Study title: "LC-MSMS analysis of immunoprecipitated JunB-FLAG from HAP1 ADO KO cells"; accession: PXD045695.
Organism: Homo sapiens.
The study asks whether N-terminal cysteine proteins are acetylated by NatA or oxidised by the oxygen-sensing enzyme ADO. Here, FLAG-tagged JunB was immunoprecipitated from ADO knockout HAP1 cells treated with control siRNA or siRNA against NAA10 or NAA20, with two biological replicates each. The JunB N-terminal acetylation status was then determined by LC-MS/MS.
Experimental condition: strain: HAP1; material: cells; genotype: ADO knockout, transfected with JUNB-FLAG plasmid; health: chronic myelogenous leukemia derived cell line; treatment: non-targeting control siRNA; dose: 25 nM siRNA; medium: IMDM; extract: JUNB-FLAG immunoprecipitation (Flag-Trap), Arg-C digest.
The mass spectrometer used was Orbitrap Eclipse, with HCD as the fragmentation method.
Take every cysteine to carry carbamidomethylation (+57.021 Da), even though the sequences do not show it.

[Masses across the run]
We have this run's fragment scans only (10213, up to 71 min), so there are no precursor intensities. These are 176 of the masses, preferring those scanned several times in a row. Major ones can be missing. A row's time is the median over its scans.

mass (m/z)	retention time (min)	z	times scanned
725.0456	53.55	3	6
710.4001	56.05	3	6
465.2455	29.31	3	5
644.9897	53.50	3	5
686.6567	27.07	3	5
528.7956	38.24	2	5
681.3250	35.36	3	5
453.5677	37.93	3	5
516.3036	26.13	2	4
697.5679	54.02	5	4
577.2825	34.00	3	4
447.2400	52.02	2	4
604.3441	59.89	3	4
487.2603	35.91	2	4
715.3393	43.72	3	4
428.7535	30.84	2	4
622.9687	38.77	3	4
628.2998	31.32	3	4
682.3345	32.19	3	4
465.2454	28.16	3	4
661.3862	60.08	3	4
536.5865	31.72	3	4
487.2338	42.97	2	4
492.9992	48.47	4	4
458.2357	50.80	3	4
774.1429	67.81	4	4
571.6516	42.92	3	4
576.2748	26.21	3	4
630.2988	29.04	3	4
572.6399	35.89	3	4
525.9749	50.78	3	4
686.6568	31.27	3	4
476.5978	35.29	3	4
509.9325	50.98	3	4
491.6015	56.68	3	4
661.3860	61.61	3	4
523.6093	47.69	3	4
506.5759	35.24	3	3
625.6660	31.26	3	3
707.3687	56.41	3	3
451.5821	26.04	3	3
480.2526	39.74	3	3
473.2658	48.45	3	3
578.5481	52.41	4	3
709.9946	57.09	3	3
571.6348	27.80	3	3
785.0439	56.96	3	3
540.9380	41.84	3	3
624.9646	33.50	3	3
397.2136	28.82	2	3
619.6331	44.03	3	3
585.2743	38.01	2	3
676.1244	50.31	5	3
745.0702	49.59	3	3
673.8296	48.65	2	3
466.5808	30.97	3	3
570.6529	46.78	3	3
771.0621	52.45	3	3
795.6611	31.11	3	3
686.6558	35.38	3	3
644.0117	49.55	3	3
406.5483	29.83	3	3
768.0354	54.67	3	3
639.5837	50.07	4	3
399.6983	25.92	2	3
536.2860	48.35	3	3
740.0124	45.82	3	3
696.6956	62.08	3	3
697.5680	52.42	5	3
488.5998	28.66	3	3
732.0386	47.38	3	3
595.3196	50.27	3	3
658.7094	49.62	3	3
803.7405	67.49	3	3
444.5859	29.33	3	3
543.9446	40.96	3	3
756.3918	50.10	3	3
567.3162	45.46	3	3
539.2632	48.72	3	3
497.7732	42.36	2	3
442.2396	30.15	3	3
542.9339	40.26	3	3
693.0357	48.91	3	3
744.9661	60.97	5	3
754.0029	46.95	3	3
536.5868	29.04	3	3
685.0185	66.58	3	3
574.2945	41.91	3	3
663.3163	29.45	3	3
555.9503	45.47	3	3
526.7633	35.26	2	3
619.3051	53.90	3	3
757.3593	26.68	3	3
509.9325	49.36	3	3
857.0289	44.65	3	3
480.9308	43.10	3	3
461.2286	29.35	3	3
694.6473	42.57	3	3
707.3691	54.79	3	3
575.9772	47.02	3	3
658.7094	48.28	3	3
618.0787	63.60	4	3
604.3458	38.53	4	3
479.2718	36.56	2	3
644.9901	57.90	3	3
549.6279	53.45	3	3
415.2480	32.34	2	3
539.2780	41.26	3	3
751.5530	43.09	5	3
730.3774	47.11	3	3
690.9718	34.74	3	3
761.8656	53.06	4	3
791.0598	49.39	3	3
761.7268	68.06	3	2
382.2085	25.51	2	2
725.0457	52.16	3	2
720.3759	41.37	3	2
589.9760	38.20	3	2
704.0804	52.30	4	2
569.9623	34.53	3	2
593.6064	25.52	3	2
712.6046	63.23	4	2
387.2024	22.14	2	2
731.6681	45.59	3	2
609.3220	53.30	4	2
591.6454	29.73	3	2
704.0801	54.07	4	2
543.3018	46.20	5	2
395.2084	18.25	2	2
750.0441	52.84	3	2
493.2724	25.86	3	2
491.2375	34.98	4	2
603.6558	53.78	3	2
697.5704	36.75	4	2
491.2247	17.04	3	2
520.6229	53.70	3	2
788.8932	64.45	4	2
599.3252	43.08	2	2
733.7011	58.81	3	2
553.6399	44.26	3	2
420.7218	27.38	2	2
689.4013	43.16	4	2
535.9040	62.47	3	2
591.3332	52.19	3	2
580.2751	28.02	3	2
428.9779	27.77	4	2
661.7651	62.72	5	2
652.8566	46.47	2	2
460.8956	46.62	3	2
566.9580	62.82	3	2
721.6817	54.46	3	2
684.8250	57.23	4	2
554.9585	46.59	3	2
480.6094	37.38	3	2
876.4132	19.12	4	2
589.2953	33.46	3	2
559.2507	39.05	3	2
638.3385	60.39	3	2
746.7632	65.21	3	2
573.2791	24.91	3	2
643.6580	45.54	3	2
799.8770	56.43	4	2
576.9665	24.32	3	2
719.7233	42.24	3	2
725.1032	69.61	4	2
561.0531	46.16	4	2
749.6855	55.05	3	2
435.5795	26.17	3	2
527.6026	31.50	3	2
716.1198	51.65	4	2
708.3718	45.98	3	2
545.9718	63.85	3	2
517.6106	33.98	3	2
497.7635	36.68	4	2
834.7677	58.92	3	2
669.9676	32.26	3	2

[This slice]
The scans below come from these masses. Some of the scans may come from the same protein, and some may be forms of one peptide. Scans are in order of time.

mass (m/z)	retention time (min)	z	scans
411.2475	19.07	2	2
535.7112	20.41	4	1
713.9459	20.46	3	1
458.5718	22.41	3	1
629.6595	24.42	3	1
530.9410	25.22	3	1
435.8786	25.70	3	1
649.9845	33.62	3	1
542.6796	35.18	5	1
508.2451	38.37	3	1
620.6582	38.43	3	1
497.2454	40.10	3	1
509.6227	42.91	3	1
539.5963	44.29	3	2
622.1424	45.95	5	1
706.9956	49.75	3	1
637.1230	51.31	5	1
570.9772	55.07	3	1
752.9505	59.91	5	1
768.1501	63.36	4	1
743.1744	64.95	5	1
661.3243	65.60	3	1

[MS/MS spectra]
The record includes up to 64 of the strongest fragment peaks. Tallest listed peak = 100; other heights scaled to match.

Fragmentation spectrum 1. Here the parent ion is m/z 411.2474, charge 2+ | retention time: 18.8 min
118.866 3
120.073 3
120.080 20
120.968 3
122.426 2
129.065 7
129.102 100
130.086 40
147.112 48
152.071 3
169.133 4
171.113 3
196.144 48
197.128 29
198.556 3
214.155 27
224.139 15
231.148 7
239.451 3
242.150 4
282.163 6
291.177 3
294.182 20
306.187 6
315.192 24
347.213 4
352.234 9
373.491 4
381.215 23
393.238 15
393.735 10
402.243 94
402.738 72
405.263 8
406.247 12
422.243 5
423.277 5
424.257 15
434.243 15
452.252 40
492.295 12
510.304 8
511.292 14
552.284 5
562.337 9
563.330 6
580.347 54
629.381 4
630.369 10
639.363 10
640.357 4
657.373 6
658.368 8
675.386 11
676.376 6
Hits:
* QIKASFK - 0.99
Protein: Carbonic anhydrase 2 (CA2, P00918)
Identified fragments:
imm(F): 120.080
y1-H2O: 129.102
y1-NH3: 130.086
y1: 147.112
a2: 214.155
b2-H2O: 224.139
b2: 242.150
y5-NH3++: 282.163
y2: 294.182
b3-H2O: 352.234
y3: 381.215
precursor-H2O++: 402.243
precursor-NH3++: 402.738
b4-H2O: 423.277
b4-NH3: 424.257
y4-H2O: 434.243
y4: 452.252
b5-H2O: 510.304
b5-NH3: 511.292
y5-H2O: 562.337
y5: 580.347
b6-H2O: 657.373
b6: 675.386

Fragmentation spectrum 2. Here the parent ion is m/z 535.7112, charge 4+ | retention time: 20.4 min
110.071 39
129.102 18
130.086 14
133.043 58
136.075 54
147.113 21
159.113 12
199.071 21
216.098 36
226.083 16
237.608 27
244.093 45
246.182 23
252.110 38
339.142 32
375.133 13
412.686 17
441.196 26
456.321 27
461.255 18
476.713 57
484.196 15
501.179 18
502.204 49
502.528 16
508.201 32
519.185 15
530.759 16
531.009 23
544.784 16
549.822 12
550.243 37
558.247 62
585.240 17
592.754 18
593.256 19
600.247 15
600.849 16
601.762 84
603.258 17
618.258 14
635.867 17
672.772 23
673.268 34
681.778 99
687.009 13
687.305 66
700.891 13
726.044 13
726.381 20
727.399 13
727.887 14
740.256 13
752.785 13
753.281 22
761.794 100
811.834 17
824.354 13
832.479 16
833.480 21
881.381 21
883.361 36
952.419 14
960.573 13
Hits:
* NEMGSVCCSYAGHHTNCR - 0.99
Protein: Reversion-inducing cysteine-rich protein with Kazal motifs (RECK, O95980)
Identified fragments:
imm(H): 110.071
imm(C(cam)): 133.043
imm(Y): 136.075
a2: 216.098
b2-H2O: 226.083
b2: 244.093
b3: 375.133
y6++: 412.686
y7++: 441.196
y8++: 476.713
b5-H2O: 501.179
y12+++: 508.201
b5: 519.185
y4: 550.243
y9++: 558.247
y10-H2O++: 592.754
y10-NH3++: 593.256
b6-H2O: 600.247
y10++: 601.762
b6: 618.258
y11-H2O++: 672.772
y11-NH3++: 673.268
y11++: 681.778
y5: 687.305
y12-H2O++: 752.785
y12-NH3++: 753.281
y12++: 761.794
y6: 824.354
y7: 881.381
y15++: 883.361
y8: 952.419

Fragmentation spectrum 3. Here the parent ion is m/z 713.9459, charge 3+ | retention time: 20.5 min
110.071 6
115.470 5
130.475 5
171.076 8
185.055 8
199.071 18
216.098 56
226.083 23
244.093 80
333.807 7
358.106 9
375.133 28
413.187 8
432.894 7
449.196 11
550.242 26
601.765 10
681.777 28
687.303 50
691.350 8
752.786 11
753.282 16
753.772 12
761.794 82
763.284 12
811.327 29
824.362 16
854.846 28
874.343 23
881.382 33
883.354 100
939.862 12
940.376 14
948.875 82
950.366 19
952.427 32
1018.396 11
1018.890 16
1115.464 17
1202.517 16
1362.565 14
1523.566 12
The same neutral mass as scan 2, at another charge and at about the same time. Recurring here: that scan's y5, y6, y7, y8, y10++, y11++, y12++ and y15++.
Hits:
* NEMGSVCCSYAGHHTNCR - 0.99
Protein: Reversion-inducing cysteine-rich protein with Kazal motifs (RECK, O95980)
Identified fragments:
imm(H): 110.071
a2: 216.098
b2-H2O: 226.083
b2: 244.093
b3-NH3: 358.106
b3: 375.133
y3: 449.196
y4: 550.242
y10++: 601.765
y11++: 681.777
y5: 687.303
y12-H2O++: 752.786
y12-NH3++: 753.282
y12++: 761.794
y13++: 811.327
y6: 824.362
y14++: 854.846
y15-H2O++: 874.343
y7: 881.382
y15++: 883.354
y16-H2O++: 939.862
y16++: 948.875
y8: 952.427
y10: 1202.517

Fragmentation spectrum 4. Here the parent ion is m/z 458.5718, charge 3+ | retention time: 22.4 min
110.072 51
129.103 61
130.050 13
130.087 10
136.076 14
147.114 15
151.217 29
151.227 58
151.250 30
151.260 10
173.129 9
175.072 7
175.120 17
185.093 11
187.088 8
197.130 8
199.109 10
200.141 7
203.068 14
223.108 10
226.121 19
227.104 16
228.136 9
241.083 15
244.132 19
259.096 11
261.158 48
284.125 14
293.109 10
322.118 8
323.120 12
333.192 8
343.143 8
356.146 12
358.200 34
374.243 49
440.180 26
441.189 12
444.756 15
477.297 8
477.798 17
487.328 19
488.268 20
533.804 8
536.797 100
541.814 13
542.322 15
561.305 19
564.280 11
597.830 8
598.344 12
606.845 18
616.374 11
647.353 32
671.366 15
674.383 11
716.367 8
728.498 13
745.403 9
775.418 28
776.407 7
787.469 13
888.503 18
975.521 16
Hits:
* DSVPSLQGEKASR - 0.99
Protein: Protein max (MAX, P61244)
Identified fragments:
a2: 175.072
y1: 175.120
b2: 203.068
b3-H2O: 284.125
y3: 333.192
y10+++: 358.200
y8++: 444.756
y9++: 488.268
y10++: 536.797
y6: 647.353
y7: 775.418
y8: 888.503
y9: 975.521

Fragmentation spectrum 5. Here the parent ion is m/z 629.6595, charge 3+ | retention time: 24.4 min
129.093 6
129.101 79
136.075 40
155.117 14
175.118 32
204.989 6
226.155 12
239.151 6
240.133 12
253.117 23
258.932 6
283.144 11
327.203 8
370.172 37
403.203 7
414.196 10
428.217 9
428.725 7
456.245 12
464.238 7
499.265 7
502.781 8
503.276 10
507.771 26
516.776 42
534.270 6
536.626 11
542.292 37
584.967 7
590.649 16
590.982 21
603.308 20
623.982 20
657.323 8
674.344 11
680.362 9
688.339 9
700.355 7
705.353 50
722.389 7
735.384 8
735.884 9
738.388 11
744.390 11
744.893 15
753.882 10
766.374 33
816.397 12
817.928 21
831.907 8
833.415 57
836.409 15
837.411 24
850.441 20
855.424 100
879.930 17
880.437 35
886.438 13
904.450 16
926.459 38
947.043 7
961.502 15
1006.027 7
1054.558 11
Hits:
* KPSSAAYQKAPTKEFYA - 0.99
Protein: Syndecan-2 (SDC2, P34741)
Identified fragments:
imm(Y): 136.075
b2: 226.155
y2: 253.117
internal-PTK: 327.203
internal-PSSAA: 414.196
y7++: 428.217
internal-PTKE: 456.245
b10-H2O++: 507.771
b10++: 516.776
b6: 542.292
internal-PTKEF: 603.308
precursor-NH3+++: 623.982
y5: 657.323
b7-NH3: 688.339
y12-NH3++: 700.355
b7: 705.353
b14-H2O++: 735.384
b14-NH3++: 735.884
b14++: 744.390
b14++ 13C: 744.893
internal-PTKEFY: 766.374
b8-NH3: 816.397
b15++: 817.928
b8: 833.415
y7-H2O: 837.411
y7: 855.424
y16++: 879.930
y16++ 13C: 880.437
y8: 926.459
b9: 961.502
y9: 1054.558

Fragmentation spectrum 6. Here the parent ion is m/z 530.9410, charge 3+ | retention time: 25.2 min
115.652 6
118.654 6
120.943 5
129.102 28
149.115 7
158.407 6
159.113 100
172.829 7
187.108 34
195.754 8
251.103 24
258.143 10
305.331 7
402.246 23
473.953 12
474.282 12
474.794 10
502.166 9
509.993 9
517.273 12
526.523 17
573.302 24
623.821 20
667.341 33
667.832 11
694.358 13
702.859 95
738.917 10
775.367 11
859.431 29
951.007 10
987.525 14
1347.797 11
Hits:
* SVASTSAKNDLDLNR - 0.99
Protein: Probable JmjC domain-containing histone demethylation protein 2C (JMJD1C, Q15652)
Identified fragments:
a2: 159.113
b2: 187.108
b3: 258.143
y3: 402.246
y4: 517.273
y10++: 573.302
y11++: 623.821
y12++: 667.341
y13++: 702.859
y7: 859.431
y8: 987.525

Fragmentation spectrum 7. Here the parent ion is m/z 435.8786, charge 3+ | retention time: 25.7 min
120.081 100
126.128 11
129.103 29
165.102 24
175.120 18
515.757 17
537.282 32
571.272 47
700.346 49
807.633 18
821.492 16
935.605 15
Hits:
* FQSDKYSFQR - 0.90
Protein: Sacsin (SACS, Q9NZJ4)
Identified fragments:
imm(F): 120.081
y1: 175.120
y8++: 515.757
y4: 537.282
y9-NH3++: 571.272
y5: 700.346

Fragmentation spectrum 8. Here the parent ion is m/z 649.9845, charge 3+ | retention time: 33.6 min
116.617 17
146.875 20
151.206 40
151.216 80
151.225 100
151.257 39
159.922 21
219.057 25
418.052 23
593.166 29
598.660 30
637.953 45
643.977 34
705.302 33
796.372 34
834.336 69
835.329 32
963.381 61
Hits:
* NTEKAKSLIEEGGDWDR - 0.60
Protein: 26S proteasome non-ATPase regulatory subunit 6 (PSMD6, Q15008), if the peptide is right
Identified fragments:
precursor-H2O+++: 643.977
y6: 705.302
y7: 834.336
y8: 963.381

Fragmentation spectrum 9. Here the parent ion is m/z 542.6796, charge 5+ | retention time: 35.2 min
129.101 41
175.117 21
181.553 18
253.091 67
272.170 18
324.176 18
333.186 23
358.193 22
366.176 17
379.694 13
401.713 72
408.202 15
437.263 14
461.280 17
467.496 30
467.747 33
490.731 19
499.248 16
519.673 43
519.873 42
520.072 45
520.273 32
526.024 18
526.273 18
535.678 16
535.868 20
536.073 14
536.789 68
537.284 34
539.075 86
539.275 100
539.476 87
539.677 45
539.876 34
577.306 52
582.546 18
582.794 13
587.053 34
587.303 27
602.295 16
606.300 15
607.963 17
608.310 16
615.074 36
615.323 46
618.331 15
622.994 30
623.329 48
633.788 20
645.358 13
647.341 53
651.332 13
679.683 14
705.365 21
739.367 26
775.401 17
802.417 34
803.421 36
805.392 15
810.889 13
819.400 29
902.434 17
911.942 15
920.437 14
Against scan 4, this peptide measures about 1335.67 Da heavier. Shared peaks include that scan's y1, y3, y6, y7, y10++ and y10+++.
Hits:
* DHIKDSFHSLRDSVPSLQGEKASR - 0.99
Protein: Protein max (MAX, P61244)
Identified fragments:
y1: 175.117
b2: 253.091
y6++: 324.176
y3: 333.186
y10+++: 358.193
b3: 366.176
y7-NH3++: 379.694
y4: 461.280
b8++: 490.731
y23^5: 519.673
y23^5 13C: 519.873
y23^5 13C2: 520.072
y23^5 13C3: 520.273
y10++: 536.789
precursor-H2O^5: 539.075
precursor-NH3^5: 539.275
precursor-NH3^5 13C: 539.476
precursor-NH3^5 13C2: 539.677
precursor-NH3^5 13C3: 539.876
y16+++: 577.306
b16+++: 607.963
y17+++: 622.994
y17+++ 13C: 623.329
y6: 647.341
y20+++: 739.367
y7: 775.401
b14-NH3++: 810.889
b14++: 819.400
b16-H2O++: 902.434

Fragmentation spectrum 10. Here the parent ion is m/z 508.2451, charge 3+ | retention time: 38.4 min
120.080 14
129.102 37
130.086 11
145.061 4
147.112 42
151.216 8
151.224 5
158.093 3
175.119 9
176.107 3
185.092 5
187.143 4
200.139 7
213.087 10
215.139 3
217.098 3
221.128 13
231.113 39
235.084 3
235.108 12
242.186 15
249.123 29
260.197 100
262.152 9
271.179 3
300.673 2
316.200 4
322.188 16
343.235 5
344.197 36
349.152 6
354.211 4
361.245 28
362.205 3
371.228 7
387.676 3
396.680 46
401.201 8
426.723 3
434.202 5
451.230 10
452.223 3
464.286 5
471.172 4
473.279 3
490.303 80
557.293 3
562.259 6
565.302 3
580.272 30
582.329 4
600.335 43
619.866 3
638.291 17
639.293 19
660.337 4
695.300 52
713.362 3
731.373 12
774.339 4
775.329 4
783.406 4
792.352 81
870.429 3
Hits:
* AKATLDMPDEEFR - 0.99
Protein: UPF0488 protein C8orf33 (C8orf33, Q9H7E9)
Identified fragments:
imm(F): 120.080
y1-NH3: 158.093
y1: 175.119
b2: 200.139
b3: 271.179
b6++: 300.673
y2: 322.188
b4-H2O: 354.211
y6-H2O++: 387.676
y6++: 396.680
internal-ATLD: 401.201
y3-NH3: 434.202
y3: 451.230
internal-PDEE: 471.172
y4-H2O: 562.259
y4: 580.272
b6-H2O: 582.329
b6: 600.335
y5: 695.300
b7-H2O: 713.362
b7: 731.373
y6-H2O: 774.339
y6-NH3: 775.329
y6: 792.352

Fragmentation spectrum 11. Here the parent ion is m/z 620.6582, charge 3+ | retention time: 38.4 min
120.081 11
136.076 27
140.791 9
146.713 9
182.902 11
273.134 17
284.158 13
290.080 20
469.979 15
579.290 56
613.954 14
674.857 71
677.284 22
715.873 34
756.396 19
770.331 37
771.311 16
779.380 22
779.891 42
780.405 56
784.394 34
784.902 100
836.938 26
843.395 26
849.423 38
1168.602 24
Hits:
* TSLQGEREPGLLPYGSR - 0.90
Protein: AF4/FMR2 family member 1 (AFF1, P51825)
Identified fragments:
imm(Y): 136.076
b3-H2O: 284.158
y5: 579.290
y13++: 715.873
y14++: 779.891
b11: 1168.602

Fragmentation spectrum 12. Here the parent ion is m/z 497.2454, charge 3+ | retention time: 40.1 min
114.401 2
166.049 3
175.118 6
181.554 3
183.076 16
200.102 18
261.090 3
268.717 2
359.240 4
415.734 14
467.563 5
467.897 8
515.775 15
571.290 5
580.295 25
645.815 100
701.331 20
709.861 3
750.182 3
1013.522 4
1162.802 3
Hits:
* AQMEAEWREALR - 0.99
Protein: UPF0488 protein C8orf33 (C8orf33, Q9H7E9)
Identified fragments:
y1: 175.118
b2-NH3: 183.076
b2: 200.102
internal-ME: 261.090
y3: 359.240
y6++: 415.734
y8++: 515.775
y9-H2O++: 571.290
y9++: 580.295
y10++: 645.815
y11-NH3++: 701.331
y8-NH3: 1013.522

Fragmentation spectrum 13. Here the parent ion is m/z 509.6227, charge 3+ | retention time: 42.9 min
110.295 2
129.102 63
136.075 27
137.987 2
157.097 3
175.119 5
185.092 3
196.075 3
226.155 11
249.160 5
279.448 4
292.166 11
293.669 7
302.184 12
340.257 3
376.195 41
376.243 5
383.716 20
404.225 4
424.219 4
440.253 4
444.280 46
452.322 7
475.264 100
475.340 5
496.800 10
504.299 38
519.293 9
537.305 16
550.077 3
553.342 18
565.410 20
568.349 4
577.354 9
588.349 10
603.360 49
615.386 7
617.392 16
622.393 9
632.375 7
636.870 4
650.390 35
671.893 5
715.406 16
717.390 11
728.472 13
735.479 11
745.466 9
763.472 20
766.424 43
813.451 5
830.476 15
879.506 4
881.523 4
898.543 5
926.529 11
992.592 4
Hits:
* PSAAELKLEALTQR - 0.80
Protein: LIM domain-containing protein 1 (LIMD1, Q9UGP4), if the peptide is right
Identified fragments:
a2: 157.097
y1: 175.119
b2: 185.092
y3: 404.225
y5: 588.349
y12++: 671.893
y13++: 715.406
y6: 717.390
y7-NH3: 813.451
y7: 830.476

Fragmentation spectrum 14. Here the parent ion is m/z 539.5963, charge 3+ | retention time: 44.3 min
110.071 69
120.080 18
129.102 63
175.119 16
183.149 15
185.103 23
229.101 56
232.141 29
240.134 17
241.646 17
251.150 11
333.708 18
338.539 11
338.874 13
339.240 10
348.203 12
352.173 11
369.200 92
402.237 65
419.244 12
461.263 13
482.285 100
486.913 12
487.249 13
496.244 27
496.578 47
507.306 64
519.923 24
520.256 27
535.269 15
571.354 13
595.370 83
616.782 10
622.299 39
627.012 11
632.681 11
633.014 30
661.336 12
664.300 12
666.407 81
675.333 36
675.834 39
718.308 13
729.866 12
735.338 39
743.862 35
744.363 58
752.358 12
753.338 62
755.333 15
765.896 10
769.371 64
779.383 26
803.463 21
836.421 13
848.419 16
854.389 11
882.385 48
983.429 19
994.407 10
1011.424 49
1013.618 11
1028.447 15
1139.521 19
Hits:
* KEYENALFSCISR - 0.90
Protein: Reversion-inducing cysteine-rich protein with Kazal motifs (RECK, O95980)
Identified fragments:
imm(F): 120.080
y1: 175.119
b2-H2O: 240.134
y4: 535.269
y5: 622.299
b5: 664.300
b6-NH3: 718.308
b6: 735.338
y6-NH3: 752.358
y6: 769.371
b7: 848.419

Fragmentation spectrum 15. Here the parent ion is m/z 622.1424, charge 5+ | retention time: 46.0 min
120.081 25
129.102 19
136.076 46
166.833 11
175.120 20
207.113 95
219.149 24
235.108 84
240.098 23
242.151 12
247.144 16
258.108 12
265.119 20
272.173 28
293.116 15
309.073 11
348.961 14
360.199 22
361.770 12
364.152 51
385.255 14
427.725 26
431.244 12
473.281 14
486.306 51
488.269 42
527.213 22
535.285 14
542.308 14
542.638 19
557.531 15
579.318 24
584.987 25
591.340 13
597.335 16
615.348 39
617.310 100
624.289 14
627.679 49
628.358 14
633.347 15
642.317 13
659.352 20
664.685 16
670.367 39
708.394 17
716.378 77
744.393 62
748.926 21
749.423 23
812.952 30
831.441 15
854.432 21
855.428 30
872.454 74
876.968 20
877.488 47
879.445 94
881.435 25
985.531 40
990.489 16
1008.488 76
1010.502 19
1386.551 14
Hits:
* VFATKMAKIHLQQQQQQLLQEETLPR - 0.99
Protein: LIM domain-containing protein 1 (LIMD1, Q9UGP4)
Identified fragments:
imm(F): 120.081
y1: 175.120
a2: 219.149
b2: 247.144
y2: 272.173
y3: 385.255
y7-H2O++: 427.725
y4: 486.306
b14+++: 542.308
b14+++ 13C: 542.638
b15+++: 584.987
y5-H2O: 597.335
y5: 615.348
b16+++: 627.679
b17+++: 670.367
y6: 744.393
b13++: 748.926
b13++ 13C: 749.423
b14++: 812.952
b21+++: 831.441
y7-H2O: 854.432
y7-NH3: 855.428
y7: 872.454
b15++: 876.968
b8: 877.488
y8: 985.531

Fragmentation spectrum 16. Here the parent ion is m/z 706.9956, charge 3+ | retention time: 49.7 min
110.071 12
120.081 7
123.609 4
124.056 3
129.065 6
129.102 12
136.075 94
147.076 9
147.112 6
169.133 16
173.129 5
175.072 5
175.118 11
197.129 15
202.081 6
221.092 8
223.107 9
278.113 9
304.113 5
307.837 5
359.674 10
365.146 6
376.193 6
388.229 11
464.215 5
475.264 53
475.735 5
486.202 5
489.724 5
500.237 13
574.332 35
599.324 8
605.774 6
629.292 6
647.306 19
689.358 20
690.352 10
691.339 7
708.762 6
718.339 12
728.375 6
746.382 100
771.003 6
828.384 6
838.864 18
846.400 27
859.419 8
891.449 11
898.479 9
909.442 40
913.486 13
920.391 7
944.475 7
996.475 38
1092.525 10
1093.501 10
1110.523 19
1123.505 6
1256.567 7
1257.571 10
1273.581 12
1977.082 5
Hits: no reliable match

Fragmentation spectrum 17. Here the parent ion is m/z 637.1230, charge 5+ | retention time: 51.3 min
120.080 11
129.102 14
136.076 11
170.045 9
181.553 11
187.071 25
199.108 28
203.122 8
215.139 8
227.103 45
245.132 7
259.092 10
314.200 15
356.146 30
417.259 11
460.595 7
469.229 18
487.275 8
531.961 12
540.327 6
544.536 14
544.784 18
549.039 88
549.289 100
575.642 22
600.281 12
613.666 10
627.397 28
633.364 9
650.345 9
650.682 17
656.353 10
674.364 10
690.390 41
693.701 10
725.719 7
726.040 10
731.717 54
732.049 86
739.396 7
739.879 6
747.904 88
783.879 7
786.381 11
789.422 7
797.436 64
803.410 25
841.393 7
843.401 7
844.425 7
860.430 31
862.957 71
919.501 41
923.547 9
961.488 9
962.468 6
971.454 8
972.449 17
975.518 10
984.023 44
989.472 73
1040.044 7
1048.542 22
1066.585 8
Hits:
* KLNFNGEGEPEELMVDNWRPAQPLKNR - 0.99
Protein: Carbonic anhydrase 2 (CA2, P00918)
Identified fragments:
imm(F): 120.080
internal-GE: 187.071
internal-EP-CO: 199.108
internal-EP: 227.103
internal-LM: 245.132
internal-EE: 259.092
y5++: 314.200
internal-EPE: 356.146
y3: 417.259
y11+++: 460.595
internal-PEEL: 469.229
y13+++: 531.961
y9++: 540.327
y14+++: 575.642
y5: 627.397
y10++: 633.364
y16+++: 656.353
b6: 674.364
y11++: 690.390
y18+++: 731.717
y18+++ 13C: 732.049
y12-NH3++: 739.396
y12++: 747.904
b7-NH3: 786.381
y13++: 797.436
b7: 803.410
b8-NH3: 843.401
b8: 860.430
y14++: 862.957
y15++: 919.501
y8: 923.547
b9-H2O: 971.454
b9-NH3: 972.449
y16-NH3++: 975.518
y16++: 984.023
b9: 989.472
y17++: 1048.542

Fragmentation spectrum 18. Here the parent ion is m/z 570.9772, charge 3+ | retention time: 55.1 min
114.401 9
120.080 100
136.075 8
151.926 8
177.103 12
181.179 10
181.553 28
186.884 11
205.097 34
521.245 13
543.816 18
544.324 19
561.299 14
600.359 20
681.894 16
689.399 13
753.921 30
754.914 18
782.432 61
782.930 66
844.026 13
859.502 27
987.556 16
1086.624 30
Hits:
* FGGSYIVQGLKSIGER - 0.99
Protein: Protein timeless homolog (TIMELESS, Q9UNS1)
Identified fragments:
imm(F): 120.080
imm(Y): 136.075
a2: 177.103
b2: 205.097
y10++: 543.816
y5: 561.299
y11++: 600.359
y12++: 681.894
y6: 689.399
y14++: 753.921
y15++: 782.432
y15++ 13C: 782.930
y8: 859.502
y9: 987.556
y10: 1086.624

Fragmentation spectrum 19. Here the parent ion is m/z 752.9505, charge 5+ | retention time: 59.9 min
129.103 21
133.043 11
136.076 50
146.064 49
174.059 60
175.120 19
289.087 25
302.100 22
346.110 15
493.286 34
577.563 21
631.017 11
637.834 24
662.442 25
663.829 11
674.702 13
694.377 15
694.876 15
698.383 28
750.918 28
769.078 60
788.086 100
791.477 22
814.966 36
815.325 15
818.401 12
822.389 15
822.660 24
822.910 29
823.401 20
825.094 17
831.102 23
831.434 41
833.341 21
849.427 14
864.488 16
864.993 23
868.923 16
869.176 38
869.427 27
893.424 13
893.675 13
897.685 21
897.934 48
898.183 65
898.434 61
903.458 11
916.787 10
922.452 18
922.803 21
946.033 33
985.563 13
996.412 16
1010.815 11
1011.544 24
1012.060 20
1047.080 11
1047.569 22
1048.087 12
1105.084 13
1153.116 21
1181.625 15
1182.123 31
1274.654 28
Hits:
* (ac)-MDGEEKTYGGCEGPDAMYVKLISSDGHEFIVKR - 0.99
Protein: Elongin-C (ELOC, Q15369)
Identified fragments:
imm(C(cam)): 133.043
imm(Y): 136.076
a1: 146.064
b1: 174.059
y1: 175.120
b2: 289.087
internal-DGE: 302.100
b3: 346.110
y8++: 493.286
y16+++: 631.017
y11++: 637.834
y5: 662.442
y17+++: 674.702
y12++: 694.377
y12++ 13C: 694.876
y18+++: 698.383
y13++: 750.918
y20+++: 769.078
y21+++: 788.086
y6: 791.477
y14++: 814.966
b7-H2O: 815.325
y22+++: 831.102
y22+++ 13C: 831.434
b7: 833.341
y15++: 864.488
y15++ 13C: 864.993
y24+++: 903.458
y25+++: 922.452
y16++: 946.033
y8: 985.563
b8: 996.412
y17++: 1011.544
y18++: 1047.080
y20++: 1153.116
y21++: 1181.625
y21++ 13C: 1182.123
y11: 1274.654

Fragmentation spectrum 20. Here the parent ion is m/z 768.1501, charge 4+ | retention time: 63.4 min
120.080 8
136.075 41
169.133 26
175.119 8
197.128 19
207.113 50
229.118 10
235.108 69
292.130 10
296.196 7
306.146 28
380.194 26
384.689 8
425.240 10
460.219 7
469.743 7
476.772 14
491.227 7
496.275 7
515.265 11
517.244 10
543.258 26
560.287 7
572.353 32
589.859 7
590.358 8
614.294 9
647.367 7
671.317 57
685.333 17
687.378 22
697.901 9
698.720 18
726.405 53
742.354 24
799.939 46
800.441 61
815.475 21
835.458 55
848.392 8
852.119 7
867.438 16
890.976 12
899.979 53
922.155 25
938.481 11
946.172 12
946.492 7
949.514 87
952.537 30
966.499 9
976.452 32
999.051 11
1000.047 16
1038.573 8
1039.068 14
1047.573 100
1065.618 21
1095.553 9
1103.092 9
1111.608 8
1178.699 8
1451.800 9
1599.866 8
Hits:
* AYAPGGPAYQPVVEAFGTDILHKDGIINR - 0.99
Protein: Bifunctional coenzyme A synthase (COASY, Q13057)
Identified fragments:
imm(F): 120.080
imm(Y): 136.075
internal-PV-CO: 169.133
y1: 175.119
internal-PV: 197.128
a2: 207.113
internal-VE: 229.118
b2: 235.108
internal-YQ: 292.130
internal-PVV: 296.196
b3: 306.146
internal-PGGPA: 380.194
internal-PVVE: 425.240
b5: 460.219
y8++: 476.772
internal-PVVEA: 496.275
b6: 517.244
internal-PGGPAY: 543.258
y5: 572.353
y10++: 589.859
y10++ 13C: 590.358
b7: 614.294
y11++: 647.367
b8: 685.333
y6: 687.378
y12++: 697.901
y19+++: 698.720
y13++: 726.405
y14++: 799.939
y14++ 13C: 800.441
y7: 815.475
y15++: 835.458
b9: 848.392
y16-H2O++: 890.976
y16++: 899.979
y26+++: 922.155
y17++: 949.514
y8: 952.537
b10: 976.452
y18++: 999.051
y19-H2O++: 1038.573
y19-NH3++: 1039.068
y19++: 1047.573
y9: 1065.618
y20-NH3++: 1103.092
y20++: 1111.608
y10: 1178.699
y13: 1451.800

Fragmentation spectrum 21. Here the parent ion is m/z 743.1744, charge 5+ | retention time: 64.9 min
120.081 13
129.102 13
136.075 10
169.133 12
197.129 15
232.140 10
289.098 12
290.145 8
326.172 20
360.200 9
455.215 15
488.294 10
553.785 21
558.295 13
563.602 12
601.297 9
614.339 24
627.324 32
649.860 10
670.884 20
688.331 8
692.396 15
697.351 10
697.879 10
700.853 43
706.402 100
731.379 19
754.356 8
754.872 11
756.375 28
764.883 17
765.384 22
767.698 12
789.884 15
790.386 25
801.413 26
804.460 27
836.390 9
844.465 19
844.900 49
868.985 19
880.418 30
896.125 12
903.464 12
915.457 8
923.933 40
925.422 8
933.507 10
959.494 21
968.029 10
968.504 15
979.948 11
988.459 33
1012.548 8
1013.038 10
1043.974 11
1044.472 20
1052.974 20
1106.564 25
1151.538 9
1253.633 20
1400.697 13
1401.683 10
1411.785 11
Hits:
* KSGQEASIGKQILAPVEESACQFFFDLNEKQGR - 0.99
Protein: CWF19-like protein 1 (CWF19L1, Q69YN2)
Identified fragments:
imm(F): 120.081
internal-PV-CO: 169.133
internal-PV: 197.129
y2: 232.140
internal-CQ: 289.098
internal-PVE: 326.172
y3: 360.200
internal-PVEE: 455.215
y4: 488.294
y9++: 553.785
y13+++: 563.602
b6: 601.297
b12++: 614.339
y10++: 627.324
b13++: 670.884
b7: 688.331
y11++: 700.853
b14++: 706.402
y6: 731.379
y12-NH3++: 756.375
y12++: 764.883
y12++ 13C: 765.384
y19+++: 767.698
b8: 801.413
b16++: 804.460
y13-NH3++: 836.390
y7: 844.465
y13++: 844.900
b17++: 868.985
y14++: 880.418
y15++: 923.933
b18++: 933.507
y8: 959.494
y16-NH3++: 979.948
y16++: 988.459
b20++: 1012.548
y17-H2O++: 1043.974
y17-NH3++: 1044.472
y17++: 1052.974
y9: 1106.564
y10: 1253.633
y11: 1400.697
b14: 1411.785

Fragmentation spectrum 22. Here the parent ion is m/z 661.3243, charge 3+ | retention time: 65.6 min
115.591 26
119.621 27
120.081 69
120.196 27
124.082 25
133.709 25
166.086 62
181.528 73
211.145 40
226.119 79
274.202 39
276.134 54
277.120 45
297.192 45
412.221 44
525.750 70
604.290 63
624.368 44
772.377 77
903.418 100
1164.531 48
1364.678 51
Hits:
* GQRFDPAMFNISPGAVQF - 0.90
Protein: NudC domain-containing protein 3 (NUDCD3, Q8IVD9)
Identified fragments:
imm(F): 120.081
y1: 166.086
internal-PGA: 226.119
y2-H2O: 276.134
y2-NH3: 277.120
internal-NISP: 412.221
b9++: 525.750
b5: 604.290
b7: 772.377
b8: 903.418
b10: 1164.531

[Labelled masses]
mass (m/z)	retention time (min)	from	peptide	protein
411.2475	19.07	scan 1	QIKASFK	CA2
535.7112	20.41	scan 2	NEMGSVCCSYAGHHTNCR	RECK
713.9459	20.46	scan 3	NEMGSVCCSYAGHHTNCR	RECK
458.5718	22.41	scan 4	DSVPSLQGEKASR	MAX
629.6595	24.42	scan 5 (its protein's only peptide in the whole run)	KPSSAAYQKAPTKEFYA	SDC2 (rests on one peptide)
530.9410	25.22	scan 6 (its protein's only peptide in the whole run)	SVASTSAKNDLDLNR	JMJD1C (rests on one peptide)
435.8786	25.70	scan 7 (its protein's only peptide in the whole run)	FQSDKYSFQR	SACS (rests on one peptide)
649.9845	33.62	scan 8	NTEKAKSLIEEGGDWDR (uncertain)	PSMD6, if the peptide is right
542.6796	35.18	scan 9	DHIKDSFHSLRDSVPSLQGEKASR	MAX
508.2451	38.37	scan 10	AKATLDMPDEEFR	C8orf33
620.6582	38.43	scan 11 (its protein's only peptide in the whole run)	TSLQGEREPGLLPYGSR	AFF1 (rests on one peptide)
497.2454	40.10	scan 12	AQMEAEWREALR	C8orf33
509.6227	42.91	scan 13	PSAAELKLEALTQR (uncertain)	LIMD1, if the peptide is right
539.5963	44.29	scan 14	KEYENALFSCISR	RECK
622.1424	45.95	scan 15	VFATKMAKIHLQQQQQQLLQEETLPR	LIMD1
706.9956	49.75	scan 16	unlabelled	-
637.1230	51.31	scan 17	KLNFNGEGEPEELMVDNWRPAQPLKNR	CA2
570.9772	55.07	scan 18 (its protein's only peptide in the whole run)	FGGSYIVQGLKSIGER	TIMELESS (rests on one peptide)
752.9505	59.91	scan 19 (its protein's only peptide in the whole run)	(ac)-MDGEEKTYGGCEGPDAMYVKLISSDGHEFIVKR	ELOC (rests on one peptide)
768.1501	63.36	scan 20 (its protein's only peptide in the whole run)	AYAPGGPAYQPVVEAFGTDILHKDGIINR	COASY (rests on one peptide)
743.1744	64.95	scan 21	KSGQEASIGKQILAPVEESACQFFFDLNEKQGR	CWF19L1
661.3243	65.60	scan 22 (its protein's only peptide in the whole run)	GQRFDPAMFNISPGAVQF	NUDCD3 (rests on one peptide)

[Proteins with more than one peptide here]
- Scans 1 and 17: 2 peptides of Carbonic anhydrase 2 (CA2, P00918). These scans cover residues 227-260 of its 260 residues.
- Scans 2, 3 and 14: 2 peptides of Reversion-inducing cysteine-rich protein with Kazal motifs (RECK, O95980). These scans cover residues 132-162 of its 971 residues.
- Scans 4 and 9: 2 peptides of Protein max (MAX, P61244). These scans cover residues 37-60 of its 160 residues.
- Scans 10 and 12: 2 peptides of UPF0488 protein C8orf33 (C8orf33, Q9H7E9). These scans cover residues 168-179 and 213-225 of its 229 residues.